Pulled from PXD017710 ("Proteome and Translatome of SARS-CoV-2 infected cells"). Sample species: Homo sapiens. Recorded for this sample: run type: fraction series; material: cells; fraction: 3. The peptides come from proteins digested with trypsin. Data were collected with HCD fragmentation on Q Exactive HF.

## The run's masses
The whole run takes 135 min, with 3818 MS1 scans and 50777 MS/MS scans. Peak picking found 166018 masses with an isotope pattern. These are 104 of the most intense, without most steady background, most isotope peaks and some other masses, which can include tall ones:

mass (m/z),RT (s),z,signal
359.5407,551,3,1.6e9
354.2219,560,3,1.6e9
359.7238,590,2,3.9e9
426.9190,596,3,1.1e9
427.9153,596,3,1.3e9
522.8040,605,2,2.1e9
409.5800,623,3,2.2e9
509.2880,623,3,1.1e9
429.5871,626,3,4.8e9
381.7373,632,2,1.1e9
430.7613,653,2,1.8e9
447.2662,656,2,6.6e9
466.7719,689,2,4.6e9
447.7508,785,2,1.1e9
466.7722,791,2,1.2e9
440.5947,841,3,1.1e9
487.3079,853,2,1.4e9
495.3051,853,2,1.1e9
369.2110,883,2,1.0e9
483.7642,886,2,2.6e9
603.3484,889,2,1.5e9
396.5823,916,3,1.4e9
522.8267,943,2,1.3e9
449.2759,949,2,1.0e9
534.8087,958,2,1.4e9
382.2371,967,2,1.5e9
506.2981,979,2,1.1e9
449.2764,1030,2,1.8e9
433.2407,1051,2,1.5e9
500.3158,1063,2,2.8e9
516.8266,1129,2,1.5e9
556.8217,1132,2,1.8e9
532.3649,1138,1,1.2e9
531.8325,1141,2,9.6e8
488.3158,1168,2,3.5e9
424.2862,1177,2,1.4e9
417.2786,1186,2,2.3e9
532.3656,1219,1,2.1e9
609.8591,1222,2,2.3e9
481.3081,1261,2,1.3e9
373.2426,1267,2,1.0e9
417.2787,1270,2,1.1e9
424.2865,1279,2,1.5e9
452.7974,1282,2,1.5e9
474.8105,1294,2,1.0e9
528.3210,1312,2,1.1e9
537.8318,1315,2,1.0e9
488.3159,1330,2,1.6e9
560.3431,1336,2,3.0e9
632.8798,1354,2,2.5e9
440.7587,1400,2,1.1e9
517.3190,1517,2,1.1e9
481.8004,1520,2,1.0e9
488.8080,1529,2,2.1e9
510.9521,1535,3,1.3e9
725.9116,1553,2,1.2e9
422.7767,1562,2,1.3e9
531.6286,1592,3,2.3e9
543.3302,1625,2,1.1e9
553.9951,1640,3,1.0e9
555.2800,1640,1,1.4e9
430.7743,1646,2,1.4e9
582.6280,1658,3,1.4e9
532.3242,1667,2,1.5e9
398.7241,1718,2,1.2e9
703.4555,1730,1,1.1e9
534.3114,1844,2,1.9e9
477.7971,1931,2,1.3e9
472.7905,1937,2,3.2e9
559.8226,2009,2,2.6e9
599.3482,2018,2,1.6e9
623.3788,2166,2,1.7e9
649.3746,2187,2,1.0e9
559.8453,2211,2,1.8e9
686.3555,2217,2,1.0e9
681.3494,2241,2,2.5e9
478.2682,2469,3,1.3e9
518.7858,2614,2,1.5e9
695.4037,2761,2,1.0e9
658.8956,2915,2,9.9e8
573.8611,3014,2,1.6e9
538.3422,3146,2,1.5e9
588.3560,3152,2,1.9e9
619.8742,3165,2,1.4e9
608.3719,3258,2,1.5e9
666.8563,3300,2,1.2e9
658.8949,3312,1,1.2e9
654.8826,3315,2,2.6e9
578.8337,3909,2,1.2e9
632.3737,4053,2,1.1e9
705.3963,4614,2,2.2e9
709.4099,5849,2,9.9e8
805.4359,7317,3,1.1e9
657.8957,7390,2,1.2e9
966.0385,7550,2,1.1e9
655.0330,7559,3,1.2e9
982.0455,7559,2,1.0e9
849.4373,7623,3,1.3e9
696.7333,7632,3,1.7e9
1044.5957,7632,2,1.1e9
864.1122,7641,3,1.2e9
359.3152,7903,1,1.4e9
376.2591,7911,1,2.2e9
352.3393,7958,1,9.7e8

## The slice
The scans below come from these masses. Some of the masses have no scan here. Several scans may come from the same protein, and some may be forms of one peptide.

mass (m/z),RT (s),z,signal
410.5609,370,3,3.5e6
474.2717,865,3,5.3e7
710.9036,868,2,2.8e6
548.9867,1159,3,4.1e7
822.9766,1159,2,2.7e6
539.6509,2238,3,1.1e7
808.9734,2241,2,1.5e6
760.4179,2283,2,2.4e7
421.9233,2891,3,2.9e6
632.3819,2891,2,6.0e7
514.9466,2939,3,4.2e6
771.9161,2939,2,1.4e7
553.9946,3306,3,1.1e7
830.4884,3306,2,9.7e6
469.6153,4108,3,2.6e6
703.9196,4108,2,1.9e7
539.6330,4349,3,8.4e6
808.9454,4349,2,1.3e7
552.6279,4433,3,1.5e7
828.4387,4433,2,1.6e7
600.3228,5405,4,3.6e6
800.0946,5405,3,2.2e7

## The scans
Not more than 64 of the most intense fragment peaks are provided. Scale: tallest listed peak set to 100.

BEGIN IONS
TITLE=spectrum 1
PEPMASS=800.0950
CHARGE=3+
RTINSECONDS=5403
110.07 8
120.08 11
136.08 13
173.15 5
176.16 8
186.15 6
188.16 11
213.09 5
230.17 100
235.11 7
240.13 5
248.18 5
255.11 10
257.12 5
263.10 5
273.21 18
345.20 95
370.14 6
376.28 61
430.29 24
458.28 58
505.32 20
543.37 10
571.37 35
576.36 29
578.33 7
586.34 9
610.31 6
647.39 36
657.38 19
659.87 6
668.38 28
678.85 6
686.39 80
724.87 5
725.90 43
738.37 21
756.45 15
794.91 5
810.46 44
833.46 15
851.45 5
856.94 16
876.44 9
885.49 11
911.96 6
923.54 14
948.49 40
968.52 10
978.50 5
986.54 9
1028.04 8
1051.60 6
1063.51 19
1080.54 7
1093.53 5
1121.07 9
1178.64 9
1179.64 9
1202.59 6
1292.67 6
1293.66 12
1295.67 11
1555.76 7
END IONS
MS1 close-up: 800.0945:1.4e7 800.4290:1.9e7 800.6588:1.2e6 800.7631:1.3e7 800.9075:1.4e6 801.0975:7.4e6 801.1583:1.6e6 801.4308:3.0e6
Peptide call: [+229.1629]-DLIDFDDRQQIYAAEK[+229.1629] (prob. 0.99)
Annotated peaks: 376.28 -> y1 +K[+229.1629], 505.32 -> y2 +E, 576.36 -> y3 +A, 647.39 -> y4 +A, 810.46 -> y5 +Y, 923.54 -> y6 +I, 1051.60 -> y7 +Q, 668.38 -> y9²⁺ +RQ, 725.90 -> y10²⁺ +D, 856.94 -> y12²⁺ +FD, 345.20 -> b1 +[+229.1629]-D, 458.28 -> b2 +L, 571.37 -> b3 +I, 686.39 -> b4 +D, 833.46 -> b5 +F, 948.49 -> b6 +D, 1063.51 -> b7 +D, 610.31 -> b8²⁺ +R, 738.37 -> b10²⁺ +QQ, 794.91 -> b11²⁺ +I, 876.44 -> b12²⁺ +Y, 911.96 -> b13²⁺ +A, 659.87 -> y9-NH3²⁺, 1202.59 -> b8-NH3, 430.29 -> a2, 543.37 -> a3, 235.11 -> int. YA, 257.12 -> int. QQ, 263.10 -> int. DF, 120.08 -> immonium F, 136.08 -> immonium Y, 230.17 -> whole tag

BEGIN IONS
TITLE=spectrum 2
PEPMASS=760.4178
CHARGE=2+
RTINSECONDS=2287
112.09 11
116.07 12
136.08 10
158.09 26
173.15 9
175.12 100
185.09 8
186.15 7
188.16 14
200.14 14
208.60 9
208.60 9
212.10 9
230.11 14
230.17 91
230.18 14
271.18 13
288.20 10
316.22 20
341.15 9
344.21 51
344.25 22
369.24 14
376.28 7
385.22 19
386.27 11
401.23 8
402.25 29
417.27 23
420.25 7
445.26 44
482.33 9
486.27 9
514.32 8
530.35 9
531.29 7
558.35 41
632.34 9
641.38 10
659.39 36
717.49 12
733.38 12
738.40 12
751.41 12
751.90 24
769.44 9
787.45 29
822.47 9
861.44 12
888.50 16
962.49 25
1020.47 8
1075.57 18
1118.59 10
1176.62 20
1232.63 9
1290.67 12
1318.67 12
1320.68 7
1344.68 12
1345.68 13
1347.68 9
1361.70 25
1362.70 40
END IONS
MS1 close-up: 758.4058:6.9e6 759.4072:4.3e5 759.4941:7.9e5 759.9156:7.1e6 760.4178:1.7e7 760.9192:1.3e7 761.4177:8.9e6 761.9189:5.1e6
Peptide call: [+229.1629]-NTLTQTTENLR (prob. 0.99)
Annotated peaks: 175.12 -> y1 +R, 288.20 -> y2 +L, 402.25 -> y3 +N, 531.29 -> y4 +E, 632.34 -> y5 +T, 733.38 -> y6 +T, 861.44 -> y7 +Q, 962.49 -> y8 +T, 1075.57 -> y9 +L, 1176.62 -> y10 +T, 344.21 -> b1 +[+229.1629]-N, 445.26 -> b2 +T, 558.35 -> b3 +L, 659.39 -> b4 +T, 787.45 -> b5 +Q, 888.50 -> b6 +T, 1118.59 -> b8 +TE, 1232.63 -> b9 +N, 158.09 -> y1-NH3, 271.18 -> y2-NH3, 385.22 -> y3-NH3, 641.38 -> b4-H2O, 769.44 -> b5-H2O, 316.22 -> a1, 417.27 -> a2, 530.35 -> a3, 751.41 -> precursor-H2O²⁺, 751.90 -> precursor-NH3²⁺, 212.10 -> int. TQ-H2O, 230.11 -> int. TQ, 112.09 -> immonium R-NH3, 230.17 -> whole tag

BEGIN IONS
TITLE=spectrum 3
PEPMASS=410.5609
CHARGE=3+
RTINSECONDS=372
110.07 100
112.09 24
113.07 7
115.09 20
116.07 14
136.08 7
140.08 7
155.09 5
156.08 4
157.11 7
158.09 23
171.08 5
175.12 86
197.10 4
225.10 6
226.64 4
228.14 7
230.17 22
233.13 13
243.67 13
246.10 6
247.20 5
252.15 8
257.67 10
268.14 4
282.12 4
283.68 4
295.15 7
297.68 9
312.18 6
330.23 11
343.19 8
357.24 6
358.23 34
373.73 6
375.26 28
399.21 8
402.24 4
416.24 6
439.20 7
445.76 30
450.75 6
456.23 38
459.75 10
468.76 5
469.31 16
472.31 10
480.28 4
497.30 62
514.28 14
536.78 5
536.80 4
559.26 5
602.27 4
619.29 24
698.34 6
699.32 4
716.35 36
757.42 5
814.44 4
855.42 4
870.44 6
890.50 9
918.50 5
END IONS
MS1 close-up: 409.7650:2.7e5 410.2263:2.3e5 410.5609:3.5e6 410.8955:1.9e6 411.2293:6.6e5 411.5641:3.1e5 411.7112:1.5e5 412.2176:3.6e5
Peptide call: [+229.1629]-QRPYGSHR (prob. 0.99)
Annotated peaks: 175.12 -> y1 +R, 312.18 -> y2 +H, 399.21 -> y3 +S, 456.23 -> y4 +G, 619.29 -> y5 +Y, 716.35 -> y6 +P, 358.23 -> b1 +[+229.1629]-Q, 257.67 -> b2²⁺ +R, 416.24 -> b5²⁺ +PYG, 918.50 -> b6 +S, 459.75 -> b6²⁺, 157.11 -> y1-H2O, 158.09 -> y1-NH3, 295.15 -> y2-NH3, 439.20 -> y4-NH3, 602.27 -> y5-NH3, 698.34 -> y6-H2O, 699.32 -> y6-NH3, 855.42 -> y7-NH3, 497.30 -> b2-NH3, 297.68 -> b3-NH3²⁺, 757.42 -> b4-NH3, 814.44 -> b5-NH3, 450.75 -> b6-H2O²⁺, 330.23 -> a1, 890.50 -> a6, 197.10 -> int. SH-CO, 225.10 -> int. SH, 282.12 -> int. GSH, 110.07 -> immonium H, 112.09 -> immonium R-NH3, 136.08 -> immonium Y, 230.17 -> whole tag

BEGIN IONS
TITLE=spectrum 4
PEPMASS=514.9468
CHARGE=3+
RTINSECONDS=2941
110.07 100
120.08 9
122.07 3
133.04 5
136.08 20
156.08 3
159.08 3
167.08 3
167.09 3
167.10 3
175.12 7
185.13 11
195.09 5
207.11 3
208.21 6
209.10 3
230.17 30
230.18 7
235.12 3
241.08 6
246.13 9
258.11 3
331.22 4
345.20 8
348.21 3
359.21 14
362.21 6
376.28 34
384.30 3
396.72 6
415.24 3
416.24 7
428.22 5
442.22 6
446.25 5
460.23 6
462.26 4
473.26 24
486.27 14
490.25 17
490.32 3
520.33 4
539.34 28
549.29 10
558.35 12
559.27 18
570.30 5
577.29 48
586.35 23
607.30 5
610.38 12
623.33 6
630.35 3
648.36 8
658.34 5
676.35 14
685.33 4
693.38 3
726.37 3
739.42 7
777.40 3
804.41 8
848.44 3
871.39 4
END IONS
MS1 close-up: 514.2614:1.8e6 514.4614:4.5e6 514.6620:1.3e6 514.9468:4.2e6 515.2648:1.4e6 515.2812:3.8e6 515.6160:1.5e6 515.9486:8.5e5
Peptide call: [+229.1629]-EMSVQEAYK[+229.1629] (prob. 0.99)
Annotated peaks: 376.28 -> y1 +K[+229.1629], 539.34 -> y2 +Y, 610.38 -> y3 +A, 739.42 -> y4 +E, 359.21 -> b1 +[+229.1629]-E, 490.25 -> b2 +M, 577.29 -> b3 +S, 676.35 -> b4 +V, 804.41 -> b5 +Q, 559.27 -> b3-H2O, 658.34 -> b4-H2O, 331.22 -> a1, 462.26 -> a2, 549.29 -> a3, 648.36 -> a4, 136.08 -> immonium Y, 230.17 -> whole tag

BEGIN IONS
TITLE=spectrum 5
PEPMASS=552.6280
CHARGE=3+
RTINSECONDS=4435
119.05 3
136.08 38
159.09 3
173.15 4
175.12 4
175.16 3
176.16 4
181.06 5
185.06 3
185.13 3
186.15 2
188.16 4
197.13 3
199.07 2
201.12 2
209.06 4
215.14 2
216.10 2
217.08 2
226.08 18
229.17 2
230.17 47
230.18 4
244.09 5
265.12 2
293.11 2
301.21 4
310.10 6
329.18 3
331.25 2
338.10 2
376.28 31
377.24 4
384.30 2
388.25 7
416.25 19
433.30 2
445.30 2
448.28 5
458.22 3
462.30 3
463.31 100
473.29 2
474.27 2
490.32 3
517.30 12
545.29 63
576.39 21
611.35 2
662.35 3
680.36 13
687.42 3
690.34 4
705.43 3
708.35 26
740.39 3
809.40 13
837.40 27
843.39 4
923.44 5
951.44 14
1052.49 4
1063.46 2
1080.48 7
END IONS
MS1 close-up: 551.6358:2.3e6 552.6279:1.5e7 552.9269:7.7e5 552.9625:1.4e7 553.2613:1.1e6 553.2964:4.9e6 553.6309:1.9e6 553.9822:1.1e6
Peptide call: [+229.1629]-WEYENELSK[+229.1629] (prob. 0.99)
Annotated peaks: 376.28 -> y1 +K[+229.1629], 463.31 -> y2 +S, 576.39 -> y3 +L, 705.43 -> y4 +E, 416.25 -> b1 +[+229.1629]-W, 545.29 -> b2 +E, 708.35 -> b3 +Y, 837.40 -> b4 +E, 951.44 -> b5 +N, 1080.48 -> b6 +E, 445.30 -> y2-H2O, 687.42 -> y4-H2O, 690.34 -> b3-H2O, 1063.46 -> b6-NH3, 388.25 -> a1, 517.30 -> a2, 680.36 -> a3, 809.40 -> a4, 923.44 -> a5, 1052.49 -> a6, 201.12 -> int. LS, 216.10 -> int. EN-CO, 226.08 -> int. EN-H2O, 244.09 -> int. EN, 265.12 -> int. EY-CO, 293.11 -> int. EY, 136.08 -> immonium Y, 159.09 -> immonium W, 230.17 -> whole tag

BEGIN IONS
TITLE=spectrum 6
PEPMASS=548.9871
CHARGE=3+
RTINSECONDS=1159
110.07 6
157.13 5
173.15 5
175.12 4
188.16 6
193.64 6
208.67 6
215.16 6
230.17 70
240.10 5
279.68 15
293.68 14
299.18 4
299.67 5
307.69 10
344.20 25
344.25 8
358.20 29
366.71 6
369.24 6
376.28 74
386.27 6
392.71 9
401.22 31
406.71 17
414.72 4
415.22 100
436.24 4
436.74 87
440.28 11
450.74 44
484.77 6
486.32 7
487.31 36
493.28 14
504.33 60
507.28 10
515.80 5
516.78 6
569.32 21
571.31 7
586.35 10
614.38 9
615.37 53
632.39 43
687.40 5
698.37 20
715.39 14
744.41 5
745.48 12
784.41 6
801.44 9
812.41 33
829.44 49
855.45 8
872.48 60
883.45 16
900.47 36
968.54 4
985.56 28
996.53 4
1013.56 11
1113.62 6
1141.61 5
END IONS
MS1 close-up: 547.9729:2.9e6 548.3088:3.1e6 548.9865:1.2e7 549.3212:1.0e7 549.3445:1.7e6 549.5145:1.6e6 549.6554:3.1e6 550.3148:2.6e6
Peptide call: [+229.1629]-RAEENALQQK[+229.1629] (prob. 0.99)
Annotated peaks: 376.28 -> y1 +K[+229.1629], 504.33 -> y2 +Q, 632.39 -> y3 +Q, 745.48 -> y4 +L, 386.27 -> b1 +[+229.1629]-R, 193.64 -> b1²⁺, 586.35 -> b3 +AE, 293.68 -> b3²⁺, 715.39 -> b4 +E, 358.20 -> b4²⁺, 829.44 -> b5 +N, 415.22 -> b5²⁺, 900.47 -> b6 +A, 450.74 -> b6²⁺, 1013.56 -> b7 +L, 507.28 -> b7²⁺, 1141.61 -> b8 +Q, 571.31 -> b8²⁺, 486.32 -> y2-H2O, 487.31 -> y2-NH3, 614.38 -> y3-H2O, 615.37 -> y3-NH3, 440.28 -> b2-NH3, 569.32 -> b3-NH3, 698.37 -> b4-NH3, 812.41 -> b5-NH3, 406.71 -> b5-NH3²⁺, 883.45 -> b6-NH3, 996.53 -> b7-NH3, 687.40 -> a4, 801.44 -> a5, 872.48 -> a6, 985.56 -> a7, 1113.62 -> a8, 230.17 -> whole tag

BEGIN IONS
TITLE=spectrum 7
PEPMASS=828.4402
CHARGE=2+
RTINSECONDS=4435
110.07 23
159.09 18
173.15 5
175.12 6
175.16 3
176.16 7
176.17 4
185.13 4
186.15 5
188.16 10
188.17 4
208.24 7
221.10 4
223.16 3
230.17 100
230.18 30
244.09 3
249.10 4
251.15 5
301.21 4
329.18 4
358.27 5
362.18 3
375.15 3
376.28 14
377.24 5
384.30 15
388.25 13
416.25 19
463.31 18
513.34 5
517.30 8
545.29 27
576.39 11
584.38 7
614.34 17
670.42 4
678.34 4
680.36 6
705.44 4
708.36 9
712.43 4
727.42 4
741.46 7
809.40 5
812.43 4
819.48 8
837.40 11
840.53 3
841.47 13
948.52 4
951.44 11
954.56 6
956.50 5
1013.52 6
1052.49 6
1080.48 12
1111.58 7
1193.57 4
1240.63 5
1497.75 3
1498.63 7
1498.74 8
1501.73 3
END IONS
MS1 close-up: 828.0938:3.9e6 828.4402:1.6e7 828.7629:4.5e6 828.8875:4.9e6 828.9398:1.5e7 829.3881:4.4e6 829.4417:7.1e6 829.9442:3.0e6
The same neutral mass as scan 5, in a different charge state and at about the same time. Shared peaks include that scan's b3, b4, b5, b6, y1, y2, y3 and y4.
Peptide call: [+229.1629]-WEYENELSK[+229.1629] (prob. 0.99)
Annotated peaks: 376.28 -> y1 +K[+229.1629], 463.31 -> y2 +S, 576.39 -> y3 +L, 705.44 -> y4 +E, 819.48 -> y5 +N, 948.52 -> y6 +E, 1111.58 -> y7 +Y, 1240.63 -> y8 +E, 416.25 -> b1 +[+229.1629]-W, 545.29 -> b2 +E, 708.36 -> b3 +Y, 837.40 -> b4 +E, 951.44 -> b5 +N, 1080.48 -> b6 +E, 1193.57 -> b7 +L, 388.25 -> a1, 517.30 -> a2, 680.36 -> a3, 809.40 -> a4, 1052.49 -> a6, 159.09 -> immonium W, 230.17 -> whole tag

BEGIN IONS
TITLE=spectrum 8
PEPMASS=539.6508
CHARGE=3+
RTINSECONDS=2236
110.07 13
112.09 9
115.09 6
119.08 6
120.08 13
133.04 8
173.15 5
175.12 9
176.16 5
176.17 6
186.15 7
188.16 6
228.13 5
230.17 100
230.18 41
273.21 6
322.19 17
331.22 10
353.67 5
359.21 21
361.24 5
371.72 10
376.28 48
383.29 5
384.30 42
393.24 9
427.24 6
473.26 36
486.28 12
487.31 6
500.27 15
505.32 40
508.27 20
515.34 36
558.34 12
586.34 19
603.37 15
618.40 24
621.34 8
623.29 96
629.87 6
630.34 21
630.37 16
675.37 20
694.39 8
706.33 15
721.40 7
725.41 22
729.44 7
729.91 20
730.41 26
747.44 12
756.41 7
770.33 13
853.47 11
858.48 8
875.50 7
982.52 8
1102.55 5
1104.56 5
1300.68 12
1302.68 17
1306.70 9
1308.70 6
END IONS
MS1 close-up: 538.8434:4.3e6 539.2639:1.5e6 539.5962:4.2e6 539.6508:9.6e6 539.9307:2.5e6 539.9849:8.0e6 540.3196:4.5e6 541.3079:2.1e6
Peptide call: [+229.1629]-ENLRQEIEK[+229.1629] (prob. 0.99)
Annotated peaks: 376.28 -> y1 +K[+229.1629], 505.32 -> y2 +E, 618.40 -> y3 +I, 747.44 -> y4 +E, 875.50 -> y5 +Q, 629.87 -> y8²⁺ +NLR, 359.21 -> b1 +[+229.1629]-E, 473.26 -> b2 +N, 586.34 -> b3 +L, 371.72 -> b4²⁺ +R, 500.27 -> b6²⁺ +QE, 621.34 -> b8²⁺ +IE, 487.31 -> y2-H2O, 729.44 -> y4-H2O, 858.48 -> y5-NH3, 725.41 -> b4-NH3, 853.47 -> b5-NH3, 427.24 -> b5-NH3²⁺, 982.52 -> b6-NH3, 331.22 -> a1, 558.34 -> a3, 112.09 -> immonium R-NH3, 230.17 -> whole tag

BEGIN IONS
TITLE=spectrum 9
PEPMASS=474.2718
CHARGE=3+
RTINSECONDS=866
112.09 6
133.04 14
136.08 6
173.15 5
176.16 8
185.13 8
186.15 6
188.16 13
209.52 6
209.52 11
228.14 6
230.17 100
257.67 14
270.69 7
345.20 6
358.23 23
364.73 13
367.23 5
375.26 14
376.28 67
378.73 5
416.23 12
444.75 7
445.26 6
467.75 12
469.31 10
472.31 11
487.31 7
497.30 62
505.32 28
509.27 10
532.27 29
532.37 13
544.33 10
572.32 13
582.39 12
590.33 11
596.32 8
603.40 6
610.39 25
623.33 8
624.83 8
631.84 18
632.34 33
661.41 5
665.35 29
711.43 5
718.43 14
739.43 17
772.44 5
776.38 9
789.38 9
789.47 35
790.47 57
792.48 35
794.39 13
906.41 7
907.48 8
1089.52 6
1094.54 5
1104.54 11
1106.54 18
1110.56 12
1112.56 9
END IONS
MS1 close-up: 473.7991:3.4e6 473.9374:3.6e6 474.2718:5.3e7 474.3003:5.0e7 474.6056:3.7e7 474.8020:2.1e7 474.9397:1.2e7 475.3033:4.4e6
Peptide call: [+229.1629]-QRLEC[+57.0215]EK[+229.1629] (prob. 0.99)
Annotated peaks: 376.28 -> y1 +K[+229.1629], 505.32 -> y2 +E, 665.35 -> y3 +C[+57.0215], 794.39 -> y4 +E, 907.48 -> y5 +L, 358.23 -> b1 +[+229.1629]-Q, 257.67 -> b2²⁺ +R, 378.73 -> b4²⁺ +LE, 487.31 -> y2-H2O, 776.38 -> y4-H2O, 497.30 -> b2-NH3, 610.39 -> b3-NH3, 739.43 -> b4-NH3, 112.09 -> immonium R-NH3, 133.04 -> immonium C(cam), 230.17 -> whole tag

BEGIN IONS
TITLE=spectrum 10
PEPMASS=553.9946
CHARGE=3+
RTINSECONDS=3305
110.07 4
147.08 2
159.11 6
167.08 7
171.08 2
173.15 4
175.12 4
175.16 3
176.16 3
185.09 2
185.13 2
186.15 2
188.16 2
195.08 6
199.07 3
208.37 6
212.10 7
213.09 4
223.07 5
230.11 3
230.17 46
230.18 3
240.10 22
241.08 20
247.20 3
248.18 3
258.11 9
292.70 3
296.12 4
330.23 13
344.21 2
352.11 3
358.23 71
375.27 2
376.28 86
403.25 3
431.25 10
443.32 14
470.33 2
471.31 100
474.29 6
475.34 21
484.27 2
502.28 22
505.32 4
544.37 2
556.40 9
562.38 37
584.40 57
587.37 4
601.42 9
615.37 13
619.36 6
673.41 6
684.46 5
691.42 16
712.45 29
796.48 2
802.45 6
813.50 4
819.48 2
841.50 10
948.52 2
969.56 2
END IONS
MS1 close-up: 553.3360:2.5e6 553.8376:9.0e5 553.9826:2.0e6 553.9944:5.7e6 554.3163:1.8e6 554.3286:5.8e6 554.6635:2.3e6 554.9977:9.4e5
Peptide call: [+229.1629]-QLLQEQESVK[+229.1629] (prob. 0.99)
Annotated peaks: 376.28 -> y1 +K[+229.1629], 475.34 -> y2 +V, 562.38 -> y3 +S, 691.42 -> y4 +E, 819.48 -> y5 +Q, 948.52 -> y6 +E, 358.23 -> b1 +[+229.1629]-Q, 471.31 -> b2 +L, 584.40 -> b3 +L, 712.45 -> b4 +Q, 841.50 -> b5 +E, 969.56 -> b6 +Q, 544.37 -> y3-H2O, 673.41 -> y4-H2O, 802.45 -> y5-NH3, 330.23 -> a1, 443.32 -> a2, 556.40 -> a3, 684.46 -> a4, 813.50 -> a5, 230.11 -> int. QE-CO, 240.10 -> int. QE-H2O, 258.11 -> int. QE, 230.17 -> whole tag

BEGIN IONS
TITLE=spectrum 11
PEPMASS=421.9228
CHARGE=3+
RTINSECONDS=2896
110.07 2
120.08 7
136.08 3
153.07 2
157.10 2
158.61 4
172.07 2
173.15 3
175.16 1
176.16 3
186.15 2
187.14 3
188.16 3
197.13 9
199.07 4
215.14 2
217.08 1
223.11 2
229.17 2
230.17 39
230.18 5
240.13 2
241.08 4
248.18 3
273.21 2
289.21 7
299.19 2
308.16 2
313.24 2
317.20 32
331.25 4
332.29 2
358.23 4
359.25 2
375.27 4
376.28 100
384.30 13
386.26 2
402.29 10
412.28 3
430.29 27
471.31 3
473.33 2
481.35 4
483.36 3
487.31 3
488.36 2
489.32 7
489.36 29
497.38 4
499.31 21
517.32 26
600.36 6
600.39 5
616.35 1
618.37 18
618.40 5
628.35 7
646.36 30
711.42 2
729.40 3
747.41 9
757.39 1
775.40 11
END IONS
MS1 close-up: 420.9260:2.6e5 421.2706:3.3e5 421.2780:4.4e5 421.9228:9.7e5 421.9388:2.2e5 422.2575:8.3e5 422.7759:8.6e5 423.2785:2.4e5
Peptide call: [+229.1629]-SLSEEIK[+229.1629] (prob. 0.85) or [+229.1629]-SLSEELK[+229.1629] (prob. 0.10)
Mass alone cannot separate the I and L versions.
Annotated peaks, taking the likeliest candidate: 376.28 -> y1 +K[+229.1629], 489.36 -> y2 +I, 618.40 -> y3 +E, 317.20 -> b1 +[+229.1629]-S, 430.29 -> b2 +L, 517.32 -> b3 +S, 646.36 -> b4 +E, 775.40 -> b5 +E, 359.25 -> y1-NH3, 600.39 -> y3-H2O, 412.28 -> b2-H2O, 499.31 -> b3-H2O, 628.35 -> b4-H2O, 757.39 -> b5-H2O, 289.21 -> a1, 402.29 -> a2, 489.32 -> a3, 618.37 -> a4, 747.41 -> a5, 199.07 -> int. SE-H2O, 217.08 -> int. SE, 230.17 -> whole tag

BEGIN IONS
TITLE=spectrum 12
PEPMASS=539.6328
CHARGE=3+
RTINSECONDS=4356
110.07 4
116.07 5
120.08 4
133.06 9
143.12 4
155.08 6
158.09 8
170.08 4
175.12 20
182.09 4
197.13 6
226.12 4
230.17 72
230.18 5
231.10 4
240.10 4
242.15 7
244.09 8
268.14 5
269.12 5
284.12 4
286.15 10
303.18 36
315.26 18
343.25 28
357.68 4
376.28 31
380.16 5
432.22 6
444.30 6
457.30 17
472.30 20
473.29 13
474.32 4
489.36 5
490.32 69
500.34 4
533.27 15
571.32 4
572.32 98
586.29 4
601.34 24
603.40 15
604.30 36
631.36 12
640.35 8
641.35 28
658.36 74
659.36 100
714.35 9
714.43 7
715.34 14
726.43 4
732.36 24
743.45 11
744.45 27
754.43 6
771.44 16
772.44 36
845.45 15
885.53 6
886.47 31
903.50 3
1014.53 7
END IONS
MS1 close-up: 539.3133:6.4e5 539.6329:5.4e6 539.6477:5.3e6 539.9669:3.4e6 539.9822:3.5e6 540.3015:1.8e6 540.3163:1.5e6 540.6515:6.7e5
Peptide call: [+229.1629]-LNDSILQATEQR (prob. 0.99)
Annotated peaks: 175.12 -> y1 +R, 303.18 -> y2 +Q, 432.22 -> y3 +E, 533.27 -> y4 +T, 604.30 -> y5 +A, 732.36 -> y6 +Q, 845.45 -> y7 +L, 343.25 -> b1 +[+229.1629]-L, 457.30 -> b2 +N, 572.32 -> b3 +D, 659.36 -> b4 +S, 772.44 -> b5 +I, 885.53 -> b6 +L, 158.09 -> y1-NH3, 286.15 -> y2-NH3, 586.29 -> y5-H2O, 714.35 -> y6-H2O, 715.34 -> y6-NH3, 357.68 -> y6-H2O²⁺, 641.35 -> b4-H2O, 754.43 -> b5-H2O, 315.26 -> a1, 631.36 -> a4, 744.45 -> a5, 231.10 -> int. TE, 242.15 -> int. LQ, 230.17 -> whole tag
Likely co-fragmented peptide: [+229.1629]-IEEGLDQINK[+229.1629], 3+, precursor 539.65. Ions: 376.28 -> y1, 472.30 -> b2, 490.32 -> y2, 601.34 -> b3, 603.40 -> y3, 658.36 -> b4, 771.44 -> b5, 886.47 -> b6, 1014.53 -> b7

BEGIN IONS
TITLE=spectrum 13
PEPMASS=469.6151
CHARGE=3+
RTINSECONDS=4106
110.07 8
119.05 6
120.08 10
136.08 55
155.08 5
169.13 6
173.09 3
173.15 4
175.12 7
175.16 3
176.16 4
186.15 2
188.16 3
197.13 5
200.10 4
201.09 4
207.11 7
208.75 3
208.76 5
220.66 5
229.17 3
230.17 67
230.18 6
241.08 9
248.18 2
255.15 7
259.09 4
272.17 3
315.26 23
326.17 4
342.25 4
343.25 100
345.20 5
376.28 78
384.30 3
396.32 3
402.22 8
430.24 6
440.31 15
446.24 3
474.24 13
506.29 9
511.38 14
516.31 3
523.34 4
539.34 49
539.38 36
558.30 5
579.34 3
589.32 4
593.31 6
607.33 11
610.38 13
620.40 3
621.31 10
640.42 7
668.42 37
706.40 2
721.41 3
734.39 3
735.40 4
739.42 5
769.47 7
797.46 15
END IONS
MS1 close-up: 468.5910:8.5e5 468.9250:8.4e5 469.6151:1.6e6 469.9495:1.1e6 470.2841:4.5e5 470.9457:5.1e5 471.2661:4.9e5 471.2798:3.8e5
Peptide call: [+229.1629]-LPVEEAYK[+229.1629] (prob. 0.99)
Annotated peaks: 376.28 -> y1 +K[+229.1629], 539.34 -> y2 +Y, 610.38 -> y3 +A, 739.42 -> y4 +E, 343.25 -> b1 +[+229.1629]-L, 440.31 -> b2 +P, 539.38 -> b3 +V, 668.42 -> b4 +E, 797.46 -> b5 +E, 721.41 -> y4-H2O, 315.26 -> a1, 511.38 -> a3, 640.42 -> a4, 769.47 -> a5, 169.13 -> int. PV-CO, 173.09 -> int. EA-CO, 197.13 -> int. PV, 201.09 -> int. EA, 241.08 -> int. EE-H2O, 259.09 -> int. EE, 326.17 -> int. PVE, 136.08 -> immonium Y, 230.17 -> whole tag
Likely co-fragmented peptide: [+229.1629]-DEFLIQASPR, 3+, precursor 468.93. Ions: 175.12 -> y1, 272.17 -> y2, 430.24 -> y4, 474.24 -> b2, 558.30 -> y5, 621.31 -> b3, 734.39 -> b4

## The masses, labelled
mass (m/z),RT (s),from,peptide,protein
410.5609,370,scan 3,[+229.1629]-QRPYGSHR,DSP
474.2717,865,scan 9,[+229.1629]-QRLEC[+57.0215]EK[+229.1629],DSP
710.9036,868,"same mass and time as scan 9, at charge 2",[+229.1629]-QRLEC[+57.0215]EK[+229.1629],DSP
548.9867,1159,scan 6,[+229.1629]-RAEENALQQK[+229.1629],DSP
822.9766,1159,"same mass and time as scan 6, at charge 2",[+229.1629]-RAEENALQQK[+229.1629],DSP
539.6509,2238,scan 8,[+229.1629]-ENLRQEIEK[+229.1629],DSP
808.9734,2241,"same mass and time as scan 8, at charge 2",[+229.1629]-ENLRQEIEK[+229.1629],DSP
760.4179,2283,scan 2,[+229.1629]-NTLTQTTENLR,DSP
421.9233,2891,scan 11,[+229.1629]-SLSEEIK[+229.1629],DSP (or a close relative)
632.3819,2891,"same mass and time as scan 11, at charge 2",[+229.1629]-SLSEEIK[+229.1629],DSP (or a close relative)
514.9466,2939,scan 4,[+229.1629]-EMSVQEAYK[+229.1629],DSP
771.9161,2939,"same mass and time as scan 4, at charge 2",[+229.1629]-EMSVQEAYK[+229.1629],DSP
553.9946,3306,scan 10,[+229.1629]-QLLQEQESVK[+229.1629],DSP
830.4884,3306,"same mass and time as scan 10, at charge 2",[+229.1629]-QLLQEQESVK[+229.1629],DSP
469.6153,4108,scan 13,[+229.1629]-LPVEEAYK[+229.1629],DSP
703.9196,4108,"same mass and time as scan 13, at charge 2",[+229.1629]-LPVEEAYK[+229.1629],DSP
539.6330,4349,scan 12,[+229.1629]-LNDSILQATEQR,DSP
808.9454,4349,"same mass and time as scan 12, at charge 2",[+229.1629]-LNDSILQATEQR,DSP
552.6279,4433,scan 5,[+229.1629]-WEYENELSK[+229.1629],DSP
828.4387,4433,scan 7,[+229.1629]-WEYENELSK[+229.1629],DSP
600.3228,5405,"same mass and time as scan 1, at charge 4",[+229.1629]-DLIDFDDRQQIYAAEK[+229.1629],DSP
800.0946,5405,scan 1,[+229.1629]-DLIDFDDRQQIYAAEK[+229.1629],DSP

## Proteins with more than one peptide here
- Scans 1, 2, 3, 4, 5, 6, 7, 8, 9, 10, 11, 12 and 13: 12 peptides of Desmoplakin (DSP, P15924). These scans cover residues 1256-1267, 1269-1278, 1342-1350, 1404-1410, 1414-1424, 1667-1676, 1778-1786, 1851-1857, 1944-1951, 2076-2091, 2310-2317 and 2476-2484 of its 2871 residues. 1 of the peptides could also come from a close relative.